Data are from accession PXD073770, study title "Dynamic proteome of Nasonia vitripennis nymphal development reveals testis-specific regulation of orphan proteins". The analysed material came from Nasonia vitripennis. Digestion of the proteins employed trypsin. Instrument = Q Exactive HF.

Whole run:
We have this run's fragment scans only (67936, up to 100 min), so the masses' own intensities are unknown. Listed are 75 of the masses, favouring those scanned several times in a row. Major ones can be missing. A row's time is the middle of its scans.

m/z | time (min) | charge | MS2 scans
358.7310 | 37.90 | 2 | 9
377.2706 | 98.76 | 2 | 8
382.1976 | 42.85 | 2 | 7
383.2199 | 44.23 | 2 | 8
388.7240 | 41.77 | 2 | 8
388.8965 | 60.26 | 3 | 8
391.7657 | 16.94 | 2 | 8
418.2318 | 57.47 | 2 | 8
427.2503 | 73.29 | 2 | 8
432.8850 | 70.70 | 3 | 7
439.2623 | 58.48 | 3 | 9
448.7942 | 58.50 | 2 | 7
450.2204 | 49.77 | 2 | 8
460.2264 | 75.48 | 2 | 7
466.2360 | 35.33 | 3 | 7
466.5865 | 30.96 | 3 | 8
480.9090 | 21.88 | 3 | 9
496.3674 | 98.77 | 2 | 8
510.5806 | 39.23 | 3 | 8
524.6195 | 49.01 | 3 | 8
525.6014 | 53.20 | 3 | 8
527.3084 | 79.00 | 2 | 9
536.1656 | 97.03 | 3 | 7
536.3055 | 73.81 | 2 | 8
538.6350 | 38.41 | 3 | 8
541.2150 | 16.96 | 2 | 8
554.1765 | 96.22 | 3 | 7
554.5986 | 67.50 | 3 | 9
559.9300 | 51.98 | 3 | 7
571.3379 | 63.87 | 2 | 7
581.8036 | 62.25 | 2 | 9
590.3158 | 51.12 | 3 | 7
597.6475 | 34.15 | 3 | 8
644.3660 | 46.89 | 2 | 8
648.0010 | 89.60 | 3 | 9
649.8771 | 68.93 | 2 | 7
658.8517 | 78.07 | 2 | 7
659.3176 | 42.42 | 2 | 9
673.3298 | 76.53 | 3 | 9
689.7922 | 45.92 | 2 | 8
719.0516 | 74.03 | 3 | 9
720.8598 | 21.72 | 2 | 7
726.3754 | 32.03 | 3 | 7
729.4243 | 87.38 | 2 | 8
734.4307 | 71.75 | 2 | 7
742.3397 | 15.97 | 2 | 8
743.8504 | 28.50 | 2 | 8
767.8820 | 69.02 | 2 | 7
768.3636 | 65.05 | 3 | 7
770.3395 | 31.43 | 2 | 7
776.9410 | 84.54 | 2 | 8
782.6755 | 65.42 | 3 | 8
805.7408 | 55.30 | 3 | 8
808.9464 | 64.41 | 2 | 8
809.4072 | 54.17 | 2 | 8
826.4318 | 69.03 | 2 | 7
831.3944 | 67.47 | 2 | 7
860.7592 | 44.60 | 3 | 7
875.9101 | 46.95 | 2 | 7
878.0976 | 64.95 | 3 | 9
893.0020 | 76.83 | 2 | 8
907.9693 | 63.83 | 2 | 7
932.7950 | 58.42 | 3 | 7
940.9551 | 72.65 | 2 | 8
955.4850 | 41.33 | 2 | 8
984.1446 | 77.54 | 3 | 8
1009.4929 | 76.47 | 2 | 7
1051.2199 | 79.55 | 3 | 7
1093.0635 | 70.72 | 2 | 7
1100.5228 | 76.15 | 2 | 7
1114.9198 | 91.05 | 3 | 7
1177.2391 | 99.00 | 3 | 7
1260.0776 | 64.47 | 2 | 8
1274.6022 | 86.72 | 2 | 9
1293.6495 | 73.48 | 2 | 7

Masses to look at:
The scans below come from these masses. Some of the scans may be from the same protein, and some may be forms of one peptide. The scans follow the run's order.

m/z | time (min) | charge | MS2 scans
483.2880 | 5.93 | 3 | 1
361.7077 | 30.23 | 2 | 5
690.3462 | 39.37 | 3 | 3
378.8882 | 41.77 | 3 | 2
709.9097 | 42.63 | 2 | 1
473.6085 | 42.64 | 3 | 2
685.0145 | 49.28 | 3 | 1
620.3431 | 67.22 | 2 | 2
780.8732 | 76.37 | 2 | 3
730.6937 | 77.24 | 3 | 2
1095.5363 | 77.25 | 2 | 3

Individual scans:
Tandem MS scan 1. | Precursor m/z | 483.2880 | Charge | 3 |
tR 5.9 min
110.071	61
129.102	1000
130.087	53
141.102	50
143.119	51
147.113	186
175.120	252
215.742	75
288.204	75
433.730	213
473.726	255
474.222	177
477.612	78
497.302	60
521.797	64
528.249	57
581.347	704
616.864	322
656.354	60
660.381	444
Proposed sequence: not identified

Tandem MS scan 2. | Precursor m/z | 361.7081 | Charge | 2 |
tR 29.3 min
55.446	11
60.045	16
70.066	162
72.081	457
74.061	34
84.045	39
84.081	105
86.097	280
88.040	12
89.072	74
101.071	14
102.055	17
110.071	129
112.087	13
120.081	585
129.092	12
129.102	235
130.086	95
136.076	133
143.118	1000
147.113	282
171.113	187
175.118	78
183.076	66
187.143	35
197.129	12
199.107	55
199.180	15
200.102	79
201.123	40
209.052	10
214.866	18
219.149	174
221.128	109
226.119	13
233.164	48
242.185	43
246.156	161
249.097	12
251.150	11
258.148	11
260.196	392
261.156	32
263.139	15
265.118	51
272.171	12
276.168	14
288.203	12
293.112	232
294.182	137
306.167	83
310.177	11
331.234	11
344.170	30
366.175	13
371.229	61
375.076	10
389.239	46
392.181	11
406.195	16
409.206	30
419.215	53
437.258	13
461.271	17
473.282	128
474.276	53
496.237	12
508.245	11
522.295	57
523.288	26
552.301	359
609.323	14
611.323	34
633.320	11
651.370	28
Proposed sequence: not identified

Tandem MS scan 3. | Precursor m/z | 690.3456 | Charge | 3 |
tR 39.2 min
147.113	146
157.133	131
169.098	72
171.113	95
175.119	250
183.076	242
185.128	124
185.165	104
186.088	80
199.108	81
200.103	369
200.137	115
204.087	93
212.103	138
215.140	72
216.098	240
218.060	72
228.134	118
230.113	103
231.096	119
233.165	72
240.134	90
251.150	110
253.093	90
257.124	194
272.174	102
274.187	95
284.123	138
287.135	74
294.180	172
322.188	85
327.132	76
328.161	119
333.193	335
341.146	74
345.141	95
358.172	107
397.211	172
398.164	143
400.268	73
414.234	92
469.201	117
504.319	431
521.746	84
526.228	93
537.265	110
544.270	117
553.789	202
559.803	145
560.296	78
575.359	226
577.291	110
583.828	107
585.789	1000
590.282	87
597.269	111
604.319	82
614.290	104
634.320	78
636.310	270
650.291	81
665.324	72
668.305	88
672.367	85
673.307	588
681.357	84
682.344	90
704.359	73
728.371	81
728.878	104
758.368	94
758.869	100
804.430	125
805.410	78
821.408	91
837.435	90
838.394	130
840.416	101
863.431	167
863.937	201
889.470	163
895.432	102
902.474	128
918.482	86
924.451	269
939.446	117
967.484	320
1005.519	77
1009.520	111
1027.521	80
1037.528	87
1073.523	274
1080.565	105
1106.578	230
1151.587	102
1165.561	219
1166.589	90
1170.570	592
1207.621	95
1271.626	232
Proposed sequence: AQQTNAAITPPGM[+15.9949]ARPDWK
Reliability: very likely, 90%
Not ruled out: none close
Protein: NADH-ubiquinone oxidoreductase 75 kDa subunit, mitochondrial (A0A7M7R297)
Interpreted peaks: y1 = 147.113, y2 = 333.193, y9 = 1073.523, y9++ = 537.265, y10 = 1170.570, y10++ = 585.789, y11 = 1271.626, y11++ = 636.310, y13++ = 728.371, b2 = 200.103, b3 = 328.161, b6 = 614.290, y3-NH3++ = 216.098, y9-CH4SO = 1009.520, y10-CH4SO = 1106.578, y10-CH4SO++ = 553.789, y11-CH4SO = 1207.621, b2-NH3 = 183.076, b5-NH3 = 526.228, b6-NH3 = 597.269, b7-NH3 = 668.305, int. NAA = 257.124, int. TNA = 287.135, int. QQT = 358.172, y13++ iso1 = 728.878

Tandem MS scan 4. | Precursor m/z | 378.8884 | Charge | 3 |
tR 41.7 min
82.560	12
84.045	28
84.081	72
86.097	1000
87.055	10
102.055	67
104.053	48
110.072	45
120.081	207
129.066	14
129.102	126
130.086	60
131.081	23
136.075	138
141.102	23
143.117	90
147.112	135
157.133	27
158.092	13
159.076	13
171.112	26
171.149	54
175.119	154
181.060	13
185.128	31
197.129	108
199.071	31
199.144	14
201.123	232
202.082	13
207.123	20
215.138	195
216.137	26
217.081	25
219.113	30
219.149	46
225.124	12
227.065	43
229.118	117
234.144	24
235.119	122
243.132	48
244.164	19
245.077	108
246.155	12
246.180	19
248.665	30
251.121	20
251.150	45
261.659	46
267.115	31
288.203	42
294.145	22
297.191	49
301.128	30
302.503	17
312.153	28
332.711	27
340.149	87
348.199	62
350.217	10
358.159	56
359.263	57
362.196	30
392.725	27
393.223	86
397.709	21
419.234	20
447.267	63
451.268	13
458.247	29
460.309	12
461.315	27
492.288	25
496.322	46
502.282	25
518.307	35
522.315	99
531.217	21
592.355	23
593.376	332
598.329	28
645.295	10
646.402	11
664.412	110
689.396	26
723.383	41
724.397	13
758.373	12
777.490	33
Proposed sequence: IEDLAPHLVK
Reliability: near certain, 99%
Not ruled out: none close
Protein: NADH-ubiquinone oxidoreductase 75 kDa subunit, mitochondrial (A0A7M7R297)
Interpreted peaks: y1 = 147.112, y2 = 246.180, y3 = 359.263, y4 = 496.322, y4++ = 248.665, y5 = 593.376, y5++ = 297.191, y6 = 664.412, y6++ = 332.711, y7 = 777.490, b2 = 243.132, b3 = 358.159, y1-H2O = 129.102, y1-NH3 = 130.086, y9-H2O++ = 502.282, b2-H2O = 225.124, b3-H2O = 340.149, b7-H2O = 758.373, a2 = 215.138, int. LA-CO = 157.133, int. LA = 185.128, int. DL-CO = 201.123, int. PH-CO = 207.123, int. ED-CO = 217.081, int. ED-H2O = 227.065, int. DL = 229.118, int. PH = 235.119, int. ED = 245.077, int. HL = 251.150, int. PHL = 348.199, int. HLV = 350.217, int. PHLV = 447.267, imm E-H2O = 84.045, imm K-NH3 = 84.081, imm L/I = 86.097, imm E = 102.055, imm H = 110.072

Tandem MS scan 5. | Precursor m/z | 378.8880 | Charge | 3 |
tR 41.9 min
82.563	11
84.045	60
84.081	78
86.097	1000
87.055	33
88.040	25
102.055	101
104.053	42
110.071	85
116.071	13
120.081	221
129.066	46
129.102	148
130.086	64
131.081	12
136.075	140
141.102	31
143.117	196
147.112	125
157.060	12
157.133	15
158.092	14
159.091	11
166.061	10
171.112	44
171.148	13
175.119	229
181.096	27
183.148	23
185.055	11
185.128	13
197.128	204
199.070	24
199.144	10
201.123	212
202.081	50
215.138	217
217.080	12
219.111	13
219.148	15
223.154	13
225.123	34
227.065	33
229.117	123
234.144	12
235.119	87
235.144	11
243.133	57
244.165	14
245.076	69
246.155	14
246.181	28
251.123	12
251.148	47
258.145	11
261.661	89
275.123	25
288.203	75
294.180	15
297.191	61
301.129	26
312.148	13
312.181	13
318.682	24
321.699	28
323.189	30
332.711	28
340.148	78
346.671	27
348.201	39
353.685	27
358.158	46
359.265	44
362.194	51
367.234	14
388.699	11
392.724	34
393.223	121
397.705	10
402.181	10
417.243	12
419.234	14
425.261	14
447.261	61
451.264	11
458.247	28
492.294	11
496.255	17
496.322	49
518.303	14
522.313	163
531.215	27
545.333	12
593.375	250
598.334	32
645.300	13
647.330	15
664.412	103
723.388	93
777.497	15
Same precursor as scan 4 and at about the same time. The peaks in common include scan 4's y2, y3, y4, y5, y5++, y6, y6++ and y7.
Proposed sequence: IEDLAPHLVK
Reliability: near certain, 99%
Not ruled out: none close
Protein: NADH-ubiquinone oxidoreductase 75 kDa subunit, mitochondrial (A0A7M7R297)
Interpreted peaks: y1 = 147.112, y2 = 246.181, y3 = 359.265, y4 = 496.322, y5 = 593.375, y5++ = 297.191, y6 = 664.412, y6++ = 332.711, y7 = 777.497, b2 = 243.133, b3 = 358.158, b7++ = 388.699, y1-H2O = 129.102, y1-NH3 = 130.086, b2-H2O = 225.123, b3-H2O = 340.148, a2 = 215.138, int. PHL = 348.201, imm E-H2O = 84.045, imm K-NH3 = 84.081, imm L/I = 86.097, imm D = 88.040, imm E = 102.055, imm H = 110.071

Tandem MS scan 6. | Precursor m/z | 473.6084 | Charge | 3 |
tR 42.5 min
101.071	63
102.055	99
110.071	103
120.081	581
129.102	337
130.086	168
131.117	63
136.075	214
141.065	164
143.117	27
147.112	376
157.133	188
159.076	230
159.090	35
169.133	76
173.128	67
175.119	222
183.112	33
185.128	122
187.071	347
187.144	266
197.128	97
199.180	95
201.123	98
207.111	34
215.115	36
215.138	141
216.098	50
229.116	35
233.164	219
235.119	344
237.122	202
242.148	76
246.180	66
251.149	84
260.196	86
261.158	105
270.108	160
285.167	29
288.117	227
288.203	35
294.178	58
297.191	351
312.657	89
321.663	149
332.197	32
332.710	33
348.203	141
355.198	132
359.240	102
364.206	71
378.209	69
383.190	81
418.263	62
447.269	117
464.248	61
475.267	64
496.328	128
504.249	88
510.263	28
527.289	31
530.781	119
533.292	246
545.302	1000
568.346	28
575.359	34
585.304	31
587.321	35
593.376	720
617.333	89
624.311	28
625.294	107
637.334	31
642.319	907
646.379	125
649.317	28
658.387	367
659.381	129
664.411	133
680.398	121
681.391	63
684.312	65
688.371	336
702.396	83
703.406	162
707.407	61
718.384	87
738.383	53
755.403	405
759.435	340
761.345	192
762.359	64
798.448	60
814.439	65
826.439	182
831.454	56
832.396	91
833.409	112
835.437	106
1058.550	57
Compared with scan 4, this peptide measures about 284.16 Da heavier. Recurring here: scan 4's y1, y2, y4, y5, y5++, y6 and y6++. Shifted by that mass: scan 4's b2 to 527.289 (b4 here), b3 to 642.319 (b5 here).
Proposed sequence: QRIEDLAPHLVK
Reliability: near certain, 99%
Not ruled out: none close
Protein: NADH-ubiquinone oxidoreductase 75 kDa subunit, mitochondrial (A0A7M7R297)
Interpreted peaks: y1 = 147.112, y2 = 246.180, y4 = 496.328, y5 = 593.376, y5++ = 297.191, y6 = 664.411, y6++ = 332.710, b2 = 285.167, b4 = 527.289, b5 = 642.319, b5++ = 321.663, b6 = 755.403, b6++ = 378.209, b7 = 826.439, b9++ = 530.781, b10++ = 587.321, y1-H2O = 129.102, y1-NH3 = 130.086, b4-NH3 = 510.263, b5-H2O = 624.311, b5-NH3 = 625.294, b5-H2O++ = 312.657, b6-NH3 = 738.383, a1 = 101.071, a7 = 798.448, int. PHL = 348.203, int. PHLV = 447.269, imm E = 102.055, imm H = 110.071

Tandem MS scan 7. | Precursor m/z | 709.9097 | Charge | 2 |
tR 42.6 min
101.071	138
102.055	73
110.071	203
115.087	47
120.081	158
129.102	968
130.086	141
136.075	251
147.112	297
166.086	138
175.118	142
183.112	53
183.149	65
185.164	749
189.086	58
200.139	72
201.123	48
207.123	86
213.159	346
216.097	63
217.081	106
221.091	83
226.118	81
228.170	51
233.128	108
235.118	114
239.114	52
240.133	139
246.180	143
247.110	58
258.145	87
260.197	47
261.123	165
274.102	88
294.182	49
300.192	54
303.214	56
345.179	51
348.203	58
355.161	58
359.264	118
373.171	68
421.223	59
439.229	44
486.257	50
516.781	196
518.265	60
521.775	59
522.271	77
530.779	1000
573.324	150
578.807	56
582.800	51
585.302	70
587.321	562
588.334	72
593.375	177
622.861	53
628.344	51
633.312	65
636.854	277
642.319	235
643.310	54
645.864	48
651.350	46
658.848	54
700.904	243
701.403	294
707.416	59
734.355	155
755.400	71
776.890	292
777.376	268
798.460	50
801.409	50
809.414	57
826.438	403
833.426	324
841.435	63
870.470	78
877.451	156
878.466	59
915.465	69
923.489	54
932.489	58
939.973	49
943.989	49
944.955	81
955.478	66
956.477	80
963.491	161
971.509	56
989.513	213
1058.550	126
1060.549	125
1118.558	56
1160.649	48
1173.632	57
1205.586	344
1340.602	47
The same neutral mass as scan 6, at another charge and at about the same time. Recurring here: that scan's b5, b6, b7, b9++, b10++, y1, y2 and y5.
Proposed sequence: QRIEDLAPHLVK
Reliability: very likely, 95%
Not ruled out: none close
Protein: NADH-ubiquinone oxidoreductase 75 kDa subunit, mitochondrial (A0A7M7R297)
Interpreted peaks: y1 = 147.112, y2 = 246.180, y3 = 359.264, y5 = 593.375, b5 = 642.319, b6 = 755.400, b7 = 826.438, b8 = 923.489, b9 = 1060.549, b9++ = 530.779, b10 = 1173.632, b10++ = 587.321, b11++ = 636.854, y1-H2O = 129.102, y1-NH3 = 130.086, y2-H2O = 228.170, b7-NH3 = 809.414, b9-H2O++ = 521.775, b10-NH3++ = 578.807, b11-NH3++ = 628.344, a1 = 101.071, precursor-H2O++ = 700.904, int. PHL = 348.203, imm E = 102.055, imm H = 110.071, precursor-H2O++ iso1 = 701.403

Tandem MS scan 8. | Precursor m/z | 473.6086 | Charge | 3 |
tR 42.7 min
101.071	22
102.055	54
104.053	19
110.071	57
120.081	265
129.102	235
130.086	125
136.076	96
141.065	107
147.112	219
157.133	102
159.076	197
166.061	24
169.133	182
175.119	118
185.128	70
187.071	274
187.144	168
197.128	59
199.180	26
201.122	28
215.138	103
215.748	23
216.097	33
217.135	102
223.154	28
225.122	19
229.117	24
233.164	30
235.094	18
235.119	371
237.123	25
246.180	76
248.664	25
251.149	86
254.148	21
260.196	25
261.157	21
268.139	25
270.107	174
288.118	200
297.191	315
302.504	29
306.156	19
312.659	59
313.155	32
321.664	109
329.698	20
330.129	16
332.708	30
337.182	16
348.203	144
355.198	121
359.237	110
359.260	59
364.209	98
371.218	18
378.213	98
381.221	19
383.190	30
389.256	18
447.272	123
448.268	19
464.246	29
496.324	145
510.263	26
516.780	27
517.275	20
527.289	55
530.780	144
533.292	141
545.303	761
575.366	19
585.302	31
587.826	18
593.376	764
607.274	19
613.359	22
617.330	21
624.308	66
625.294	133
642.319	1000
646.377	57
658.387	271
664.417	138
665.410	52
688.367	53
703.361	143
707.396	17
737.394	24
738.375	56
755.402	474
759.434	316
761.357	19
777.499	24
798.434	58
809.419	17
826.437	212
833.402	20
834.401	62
Same precursor as scan 6 and at about the same time. Shared peaks include that scan's b9++, y1, y2, y4, y5, y5++, y6 and y6++.
Proposed sequence: QRIEDLAPHLVK
Reliability: near certain, 99%
Not ruled out: none close
Protein: NADH-ubiquinone oxidoreductase 75 kDa subunit, mitochondrial (A0A7M7R297)
Interpreted peaks: y1 = 147.112, y2 = 246.180, y3 = 359.260, y4 = 496.324, y4++ = 248.664, y5 = 593.376, y5++ = 297.191, y6 = 664.417, y6++ = 332.708, y7 = 777.499, y7++ = 389.256, b4 = 527.289, b5 = 642.319, b5++ = 321.664, b6 = 755.402, b7 = 826.437, b9++ = 530.780, y1-H2O = 129.102, y1-NH3 = 130.086, b2-NH3 = 268.139, b3-NH3 = 381.221, b4-NH3 = 510.263, b5-H2O = 624.308, b5-NH3 = 625.294, b5-H2O++ = 312.659, b5-NH3++ = 313.155, b6-H2O = 737.394, b6-NH3 = 738.375, b7-NH3 = 809.419, a1 = 101.071, int. LA-CO = 157.133, int. LA = 185.128, int. DL-CO = 201.122, int. HL-CO = 223.154, int. DL = 229.117, int. PH = 235.119, int. HL = 251.149, int. APH = 306.156, int. PHL = 348.203, int. PHLV = 447.272, imm E = 102.055, imm H = 110.071

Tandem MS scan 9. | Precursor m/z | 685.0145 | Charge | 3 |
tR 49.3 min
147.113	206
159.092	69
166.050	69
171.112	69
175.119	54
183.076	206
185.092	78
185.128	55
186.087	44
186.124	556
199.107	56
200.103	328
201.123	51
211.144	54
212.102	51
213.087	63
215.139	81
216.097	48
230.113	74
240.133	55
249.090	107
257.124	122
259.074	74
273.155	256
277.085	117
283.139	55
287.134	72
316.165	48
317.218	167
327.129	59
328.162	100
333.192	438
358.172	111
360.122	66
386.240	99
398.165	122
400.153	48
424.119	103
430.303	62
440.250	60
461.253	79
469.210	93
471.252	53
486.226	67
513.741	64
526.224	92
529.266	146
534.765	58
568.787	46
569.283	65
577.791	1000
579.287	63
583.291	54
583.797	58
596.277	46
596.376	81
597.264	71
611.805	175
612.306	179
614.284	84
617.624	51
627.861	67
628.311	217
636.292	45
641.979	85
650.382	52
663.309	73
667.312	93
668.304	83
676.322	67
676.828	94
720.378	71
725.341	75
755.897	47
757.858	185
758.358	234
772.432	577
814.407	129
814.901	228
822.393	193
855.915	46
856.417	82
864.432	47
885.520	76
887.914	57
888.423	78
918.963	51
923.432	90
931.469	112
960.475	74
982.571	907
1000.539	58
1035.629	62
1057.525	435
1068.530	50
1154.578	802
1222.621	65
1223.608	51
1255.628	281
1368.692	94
Compared with scan 3, the neutral mass is about 15.99 Da lighter. Shared peaks include that scan's b2, b3, b6, y1 and y2. Moved by the same mass, divided by the ion's charge: that scan's y9 to 1057.525, y9++ to 529.266, y10 to 1154.578, y10++ to 577.791, y11 to 1255.628.
Proposed sequence: AQQTNAAITPPGMARPDWK
Reliability: near certain, 99%
Not ruled out: none close
Protein: NADH-ubiquinone oxidoreductase 75 kDa subunit, mitochondrial (A0A7M7R297)
Interpreted peaks: y1 = 147.113, y2 = 333.192, y8 = 960.475, y9 = 1057.525, y9++ = 529.266, y10 = 1154.578, y10++ = 577.791, y11 = 1255.628, y11++ = 628.311, y13++ = 720.378, y14++ = 755.897, b2 = 200.103, b3 = 328.162, b6 = 614.284, y2-NH3 = 316.165, y3-NH3++ = 216.097, y10-H2O++ = 568.787, y10-NH3++ = 569.283, y17-NH3++ = 918.963, b2-NH3 = 183.076, b5-NH3 = 526.224, b6-H2O = 596.277, b6-NH3 = 597.264, b7-H2O = 667.312, b7-NH3 = 668.304, int. NAA = 257.124, int. TNA = 287.134, int. QQT = 358.172, imm W = 159.092

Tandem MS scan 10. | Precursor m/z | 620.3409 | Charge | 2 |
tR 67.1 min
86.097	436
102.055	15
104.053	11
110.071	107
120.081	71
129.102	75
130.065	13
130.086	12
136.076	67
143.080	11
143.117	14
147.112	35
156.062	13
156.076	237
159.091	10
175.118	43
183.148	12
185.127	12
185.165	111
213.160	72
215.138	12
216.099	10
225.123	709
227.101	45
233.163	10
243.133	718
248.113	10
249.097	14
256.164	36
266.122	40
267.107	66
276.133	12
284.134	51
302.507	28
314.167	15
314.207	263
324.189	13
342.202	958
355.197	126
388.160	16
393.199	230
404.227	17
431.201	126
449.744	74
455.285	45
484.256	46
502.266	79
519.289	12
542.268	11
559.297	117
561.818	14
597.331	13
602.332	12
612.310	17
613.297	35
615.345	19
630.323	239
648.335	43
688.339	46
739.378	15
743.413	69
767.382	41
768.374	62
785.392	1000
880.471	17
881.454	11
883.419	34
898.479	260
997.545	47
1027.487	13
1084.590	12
Proposed sequence: DIILVSFNYR
Reliability: likely, 70%
Not ruled out: none close
Protein: Carboxylesterase type B domain-containing protein (A0A7M7Q6D8), if the peptide is right
Interpreted peaks: y1 = 175.118, y6 = 785.392, y6++ = 393.199, y7 = 898.479, y7++ = 449.744, b3 = 342.202, b4 = 455.285, y6-H2O = 767.382, y7-H2O = 880.471, y7-NH3 = 881.454, b3-H2O = 324.189, a3 = 314.207, int. LV-CO = 185.165, int. LV = 213.160, imm L/I = 86.097, imm F = 120.081, imm Y = 136.076

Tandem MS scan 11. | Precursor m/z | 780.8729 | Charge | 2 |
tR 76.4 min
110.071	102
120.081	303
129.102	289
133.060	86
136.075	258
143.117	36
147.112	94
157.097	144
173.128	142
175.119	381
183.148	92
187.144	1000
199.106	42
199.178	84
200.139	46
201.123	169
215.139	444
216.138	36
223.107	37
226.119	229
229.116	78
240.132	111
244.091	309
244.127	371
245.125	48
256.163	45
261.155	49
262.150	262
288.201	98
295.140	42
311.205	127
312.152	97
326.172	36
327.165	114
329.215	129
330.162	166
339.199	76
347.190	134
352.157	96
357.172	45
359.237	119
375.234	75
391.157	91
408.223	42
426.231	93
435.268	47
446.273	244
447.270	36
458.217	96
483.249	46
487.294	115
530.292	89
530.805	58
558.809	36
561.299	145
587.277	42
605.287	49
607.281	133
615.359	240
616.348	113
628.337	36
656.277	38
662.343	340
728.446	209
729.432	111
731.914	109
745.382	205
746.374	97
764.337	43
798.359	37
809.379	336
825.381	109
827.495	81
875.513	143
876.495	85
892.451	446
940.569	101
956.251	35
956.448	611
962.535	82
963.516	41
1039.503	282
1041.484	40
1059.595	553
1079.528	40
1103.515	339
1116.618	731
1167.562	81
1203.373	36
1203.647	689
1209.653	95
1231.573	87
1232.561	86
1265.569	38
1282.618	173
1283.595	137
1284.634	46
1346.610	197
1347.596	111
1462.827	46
Proposed sequence: TLDQFFM[+15.9949]TDAISR
Reliability: near certain, 99%
Not ruled out: none close
Protein: NADH-ubiquinone oxidoreductase 75 kDa subunit, mitochondrial (A0A7M7R297)
Interpreted peaks: y1 = 175.119, y2 = 262.150, y3 = 375.234, y4 = 446.273, y5 = 561.299, y6 = 662.343, y7 = 809.379, y8 = 956.448, y9 = 1103.515, y10 = 1231.573, y11 = 1346.610, b2 = 215.139, b3 = 330.162, b4 = 458.217, b5 = 605.287, y2-NH3 = 245.125, y7-CH4SO = 745.382, y8-CH4SO = 892.451, y10-H2O++ = 607.281, b3-H2O = 312.152, b5-H2O = 587.277, a2 = 187.144, int. DQF = 391.157, imm F = 120.081
Another precursor seems to contribute: VGSLSGPSFIQQALR, 2+, precursor 780.43. Ions: b2 = 157.097, b3 = 244.127, y2 = 288.201, y3 = 359.237, y4 = 487.294, y5 = 615.359, y8 = 962.535, y9 = 1059.595, y10 = 1116.618, y11 = 1203.647

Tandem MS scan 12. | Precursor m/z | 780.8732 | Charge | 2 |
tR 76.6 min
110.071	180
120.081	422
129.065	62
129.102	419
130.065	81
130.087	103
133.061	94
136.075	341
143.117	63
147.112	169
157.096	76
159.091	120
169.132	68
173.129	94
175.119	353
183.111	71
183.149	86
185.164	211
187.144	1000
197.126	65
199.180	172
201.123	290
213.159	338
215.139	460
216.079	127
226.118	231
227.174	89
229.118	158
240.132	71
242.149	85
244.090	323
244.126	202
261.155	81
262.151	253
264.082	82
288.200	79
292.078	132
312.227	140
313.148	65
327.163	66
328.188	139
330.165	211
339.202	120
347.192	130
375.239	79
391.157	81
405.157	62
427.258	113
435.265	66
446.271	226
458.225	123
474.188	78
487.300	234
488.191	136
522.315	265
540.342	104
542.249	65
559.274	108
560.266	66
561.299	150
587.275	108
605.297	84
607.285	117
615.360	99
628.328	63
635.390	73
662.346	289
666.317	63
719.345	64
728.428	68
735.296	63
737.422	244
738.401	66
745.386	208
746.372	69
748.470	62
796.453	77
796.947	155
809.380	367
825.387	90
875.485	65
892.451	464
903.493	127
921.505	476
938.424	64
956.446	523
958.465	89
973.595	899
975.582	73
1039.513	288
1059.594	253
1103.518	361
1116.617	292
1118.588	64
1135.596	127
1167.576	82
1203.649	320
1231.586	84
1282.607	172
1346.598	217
Same precursor as scan 11 and at about the same time. Shared peaks include scan 11's y4, y5, y6, y7, y8, y9, y10 and y11.
Proposed sequence: TLDQFFM[+15.9949]TDAISR
Reliability: near certain, 99%
Not ruled out: none close
Protein: NADH-ubiquinone oxidoreductase 75 kDa subunit, mitochondrial (A0A7M7R297)
Interpreted peaks: y1 = 175.119, y2 = 262.151, y3 = 375.239, y4 = 446.271, y5 = 561.299, y6 = 662.346, y7 = 809.380, y8 = 956.446, y9 = 1103.518, y10 = 1231.586, y11 = 1346.598, b2 = 215.139, b3 = 330.165, b4 = 458.225, b5 = 605.297, y7-CH4SO = 745.386, y8-CH4SO = 892.451, y9-CH4SO = 1039.513, y10-CH4SO = 1167.576, y10-H2O++ = 607.285, y11-CH4SO = 1282.607, b2-H2O = 197.126, a2 = 187.144, imm F = 120.081
Another precursor seems to contribute: VIVLDVPSPPEGPLK, 2+, precursor 780.46. Ions: y1 = 147.112, b2 = 213.159, b3 = 312.227, b5 = 540.342, y7 = 737.422, y9 = 921.505, y11 = 1135.596

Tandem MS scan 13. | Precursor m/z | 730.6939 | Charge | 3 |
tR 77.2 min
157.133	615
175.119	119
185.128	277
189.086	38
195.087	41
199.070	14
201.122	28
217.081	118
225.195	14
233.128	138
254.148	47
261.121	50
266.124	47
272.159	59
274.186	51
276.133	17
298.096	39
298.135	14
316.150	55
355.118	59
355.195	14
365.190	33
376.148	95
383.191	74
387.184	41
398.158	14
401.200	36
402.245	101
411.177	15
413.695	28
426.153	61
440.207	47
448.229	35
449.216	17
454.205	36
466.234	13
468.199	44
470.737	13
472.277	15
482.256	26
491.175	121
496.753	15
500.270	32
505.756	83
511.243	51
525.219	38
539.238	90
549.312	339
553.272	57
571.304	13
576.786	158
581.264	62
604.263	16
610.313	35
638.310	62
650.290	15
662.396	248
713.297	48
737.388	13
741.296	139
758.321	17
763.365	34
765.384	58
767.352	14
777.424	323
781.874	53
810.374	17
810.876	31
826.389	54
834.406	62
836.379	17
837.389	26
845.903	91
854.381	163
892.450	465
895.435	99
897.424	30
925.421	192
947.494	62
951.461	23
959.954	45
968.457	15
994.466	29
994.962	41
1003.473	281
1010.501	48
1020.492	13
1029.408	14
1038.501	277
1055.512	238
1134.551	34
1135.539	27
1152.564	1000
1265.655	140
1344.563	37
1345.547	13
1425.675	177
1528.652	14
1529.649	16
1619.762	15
Proposed sequence: ALSEVAGHC[+57.0215]LPYDDLFQVR
Reliability: near certain, 99%
Not ruled out: none close
Protein: NADH-ubiquinone oxidoreductase 75 kDa subunit, mitochondrial (A0A7M7R297)
Interpreted peaks: y1 = 175.119, y2 = 274.186, y3 = 402.245, y4 = 549.312, y5 = 662.396, y6 = 777.424, y7 = 892.450, y8 = 1055.512, y9 = 1152.564, y9++ = 576.786, y10 = 1265.655, y11 = 1425.675, y12++ = 781.874, y13 = 1619.762, y13++ = 810.374, y14++ = 845.903, y15++ = 895.435, y16++ = 959.954, y17++ = 1003.473, b2 = 185.128, b3 = 272.159, b4 = 401.200, b5 = 500.270, b6 = 571.304, b8 = 765.384, b8++ = 383.191, b9 = 925.421, b10 = 1038.501, b11 = 1135.539, b14 = 1528.652, y9-H2O = 1134.551, y14-NH3++ = 837.389, y17-H2O++ = 994.466, y17-NH3++ = 994.962, b3-H2O = 254.148, b5-H2O = 482.256, b7-H2O = 610.313, b9-H2O++ = 454.205, b10-H2O = 1020.492, a2 = 157.133, a5 = 472.277, a8 = 737.388, a9 = 897.424, a10 = 1010.501, int. SE-CO = 189.086, int. GH = 195.087, int. SE-H2O = 199.070, int. LS = 201.122, int. SE = 217.081, int. PY-CO = 233.128, int. PY = 261.121, int. AGH = 266.124, int. FQ = 276.133, int. HC[+57.0215] = 298.096, int. SEV = 316.150, int. GHC[+57.0215] = 355.118, int. VAGH = 365.190, int. PYD = 376.148, int. SEVA = 387.184, int. HC[+57.0215]L = 411.177, int. AGHC[+57.0215] = 426.153, int. GHC[+57.0215]L = 468.199, int. PYDD = 491.175, int. PYDDL = 604.263, y13++ iso1 = 810.876, b14 iso1 = 1529.649

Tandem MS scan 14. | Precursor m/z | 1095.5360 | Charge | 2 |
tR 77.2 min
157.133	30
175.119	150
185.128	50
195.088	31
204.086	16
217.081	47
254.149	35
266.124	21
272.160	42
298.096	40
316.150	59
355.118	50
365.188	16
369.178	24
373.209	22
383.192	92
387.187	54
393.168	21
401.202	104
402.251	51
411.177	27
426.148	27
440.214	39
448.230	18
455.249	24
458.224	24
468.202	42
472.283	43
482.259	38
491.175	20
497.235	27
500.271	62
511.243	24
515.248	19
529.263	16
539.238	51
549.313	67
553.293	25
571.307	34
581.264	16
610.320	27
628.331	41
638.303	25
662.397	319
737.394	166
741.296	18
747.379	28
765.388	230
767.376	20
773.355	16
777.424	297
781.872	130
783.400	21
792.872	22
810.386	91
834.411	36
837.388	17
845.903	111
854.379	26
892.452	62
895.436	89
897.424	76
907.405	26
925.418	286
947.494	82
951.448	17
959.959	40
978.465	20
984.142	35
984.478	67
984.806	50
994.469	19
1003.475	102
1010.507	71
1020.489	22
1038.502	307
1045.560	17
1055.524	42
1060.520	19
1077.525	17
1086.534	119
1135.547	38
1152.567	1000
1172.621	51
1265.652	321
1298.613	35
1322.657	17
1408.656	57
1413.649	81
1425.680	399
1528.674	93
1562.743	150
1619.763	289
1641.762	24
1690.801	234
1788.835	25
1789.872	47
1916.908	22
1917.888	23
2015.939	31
The same neutral mass as scan 13, in a different charge state and at about the same time. Recurring here: scan 13's y11, y12++, y13, y13++, y14++, y15++, y16++ and y17++.
Proposed sequence: ALSEVAGHC[+57.0215]LPYDDLFQVR
Reliability: near certain, 99%
Not ruled out: none close
Protein: NADH-ubiquinone oxidoreductase 75 kDa subunit, mitochondrial (A0A7M7R297)
Interpreted peaks: y1 = 175.119, y4 = 549.313, y5 = 662.397, y6 = 777.424, y7 = 892.452, y8 = 1055.524, y9 = 1152.567, y10 = 1265.652, y11 = 1425.680, y12 = 1562.743, y12++ = 781.872, y13 = 1619.763, y13++ = 810.386, y14 = 1690.801, y14++ = 845.903, y15 = 1789.872, y15++ = 895.436, y16++ = 959.959, y17++ = 1003.475, b2 = 185.128, b3 = 272.160, b4 = 401.202, b5 = 500.271, b6 = 571.307, b7 = 628.331, b8 = 765.388, b9 = 925.418, b10 = 1038.502, b11 = 1135.547, b12 = 1298.613, b13 = 1413.649, b14 = 1528.674, b15 = 1641.762, b16 = 1788.835, b18 = 2015.939, y11-NH3 = 1408.656, y12-NH3++ = 773.355, y14-NH3++ = 837.388, y16-NH3++ = 951.448, y17-H2O++ = 994.469, b3-H2O = 254.149, b4-H2O = 383.192, b5-H2O = 482.259, b6-H2O = 553.293, b7-H2O = 610.320, b8-H2O = 747.379, b9-H2O = 907.405, b10-H2O = 1020.489, a2 = 157.133, a4 = 373.209, a8 = 737.394, a9 = 897.424, a10 = 1010.507, precursor-H2O++ = 1086.534, int. GH = 195.088, int. SE = 217.081, int. AGH = 266.124, int. HC[+57.0215] = 298.096, int. SEV = 316.150, int. GHC[+57.0215] = 355.118, int. SEVA = 387.187, int. HC[+57.0215]L = 411.177, int. GHC[+57.0215]L = 468.202, int. PYDD = 491.175

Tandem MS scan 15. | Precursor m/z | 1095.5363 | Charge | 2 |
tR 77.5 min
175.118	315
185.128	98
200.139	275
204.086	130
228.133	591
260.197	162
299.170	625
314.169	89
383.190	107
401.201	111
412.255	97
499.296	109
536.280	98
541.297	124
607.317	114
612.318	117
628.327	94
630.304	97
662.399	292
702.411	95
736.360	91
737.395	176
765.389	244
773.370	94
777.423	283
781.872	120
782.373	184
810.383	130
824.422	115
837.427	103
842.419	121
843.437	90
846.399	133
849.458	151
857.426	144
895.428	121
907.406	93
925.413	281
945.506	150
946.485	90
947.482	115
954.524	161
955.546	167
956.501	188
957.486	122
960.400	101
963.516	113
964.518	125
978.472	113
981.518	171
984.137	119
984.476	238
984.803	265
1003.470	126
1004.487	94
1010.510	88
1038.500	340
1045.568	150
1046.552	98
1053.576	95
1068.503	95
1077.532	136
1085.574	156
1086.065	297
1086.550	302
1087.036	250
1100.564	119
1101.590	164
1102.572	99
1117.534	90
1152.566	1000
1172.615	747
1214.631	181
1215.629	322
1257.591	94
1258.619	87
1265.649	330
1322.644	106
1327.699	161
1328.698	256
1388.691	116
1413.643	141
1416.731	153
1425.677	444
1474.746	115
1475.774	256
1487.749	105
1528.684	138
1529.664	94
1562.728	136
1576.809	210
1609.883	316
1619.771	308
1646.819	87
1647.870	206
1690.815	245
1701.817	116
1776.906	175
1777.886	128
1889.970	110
The same precursor as scan 14 and at about the same time. The peaks in common include that scan's y10, y11, y12, y12++, y13, y13++, y15++ and y17++.
Proposed sequence: ALSEVAGHC[+57.0215]LPYDDLFQVR
Reliability: near certain, 99%
Not ruled out: none close
Protein: NADH-ubiquinone oxidoreductase 75 kDa subunit, mitochondrial (A0A7M7R297)
Interpreted peaks: y1 = 175.118, y5 = 662.399, y6 = 777.423, y9 = 1152.566, y10 = 1265.649, y11 = 1425.677, y12 = 1562.728, y12++ = 781.872, y13 = 1619.771, y13++ = 810.383, y15++ = 895.428, y17++ = 1003.470, b2 = 185.128, b4 = 401.201, b7 = 628.327, b8 = 765.389, b9 = 925.413, b10 = 1038.500, b13 = 1413.643, b4-H2O = 383.190, b9-H2O = 907.406, b11-H2O = 1117.534, a8 = 737.395, a10 = 1010.510, y12++ iso1 = 782.373
Another precursor seems to contribute: NLALEATFINHNFSQQVLK, 2+, precursor 1094.09. Ions: b2 = 228.133, y2 = 260.197, b3 = 299.170, b4 = 412.255, b5 = 541.297, y6 = 702.411, y10 = 1214.631, y11 = 1327.699

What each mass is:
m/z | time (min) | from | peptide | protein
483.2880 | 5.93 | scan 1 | not assigned | -
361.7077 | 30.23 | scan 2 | not assigned | -
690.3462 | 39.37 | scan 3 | AQQTNAAITPPGM[+15.9949]ARPDWK | NADH-ubiquinone oxidoreductase 75 kDa subunit, mitochondrial (A0A7M7R297)
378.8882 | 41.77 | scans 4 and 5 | IEDLAPHLVK | NADH-ubiquinone oxidoreductase 75 kDa subunit, mitochondrial (A0A7M7R297)
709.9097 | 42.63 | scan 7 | QRIEDLAPHLVK | NADH-ubiquinone oxidoreductase 75 kDa subunit, mitochondrial (A0A7M7R297)
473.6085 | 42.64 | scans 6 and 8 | QRIEDLAPHLVK | NADH-ubiquinone oxidoreductase 75 kDa subunit, mitochondrial (A0A7M7R297)
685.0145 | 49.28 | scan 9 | AQQTNAAITPPGMARPDWK | NADH-ubiquinone oxidoreductase 75 kDa subunit, mitochondrial (A0A7M7R297)
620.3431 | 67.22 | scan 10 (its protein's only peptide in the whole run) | DIILVSFNYR (uncertain) | Carboxylesterase type B domain-containing protein (A0A7M7Q6D8), if the peptide is right (rests on one peptide)
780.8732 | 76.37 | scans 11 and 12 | TLDQFFM[+15.9949]TDAISR | NADH-ubiquinone oxidoreductase 75 kDa subunit, mitochondrial (A0A7M7R297)
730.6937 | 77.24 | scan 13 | ALSEVAGHC[+57.0215]LPYDDLFQVR | NADH-ubiquinone oxidoreductase 75 kDa subunit, mitochondrial (A0A7M7R297)
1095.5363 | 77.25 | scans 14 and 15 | ALSEVAGHC[+57.0215]LPYDDLFQVR | NADH-ubiquinone oxidoreductase 75 kDa subunit, mitochondrial (A0A7M7R297)

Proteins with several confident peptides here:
- Scans 3, 4, 5, 6, 7, 8, 9, 11, 12, 13, 14 and 15: 5 peptides of NADH-ubiquinone oxidoreductase 75 kDa subunit, mitochondrial (A0A7M7R297). These scans cover residues 612-630, 634-664 and 699-711 of its 729 residues.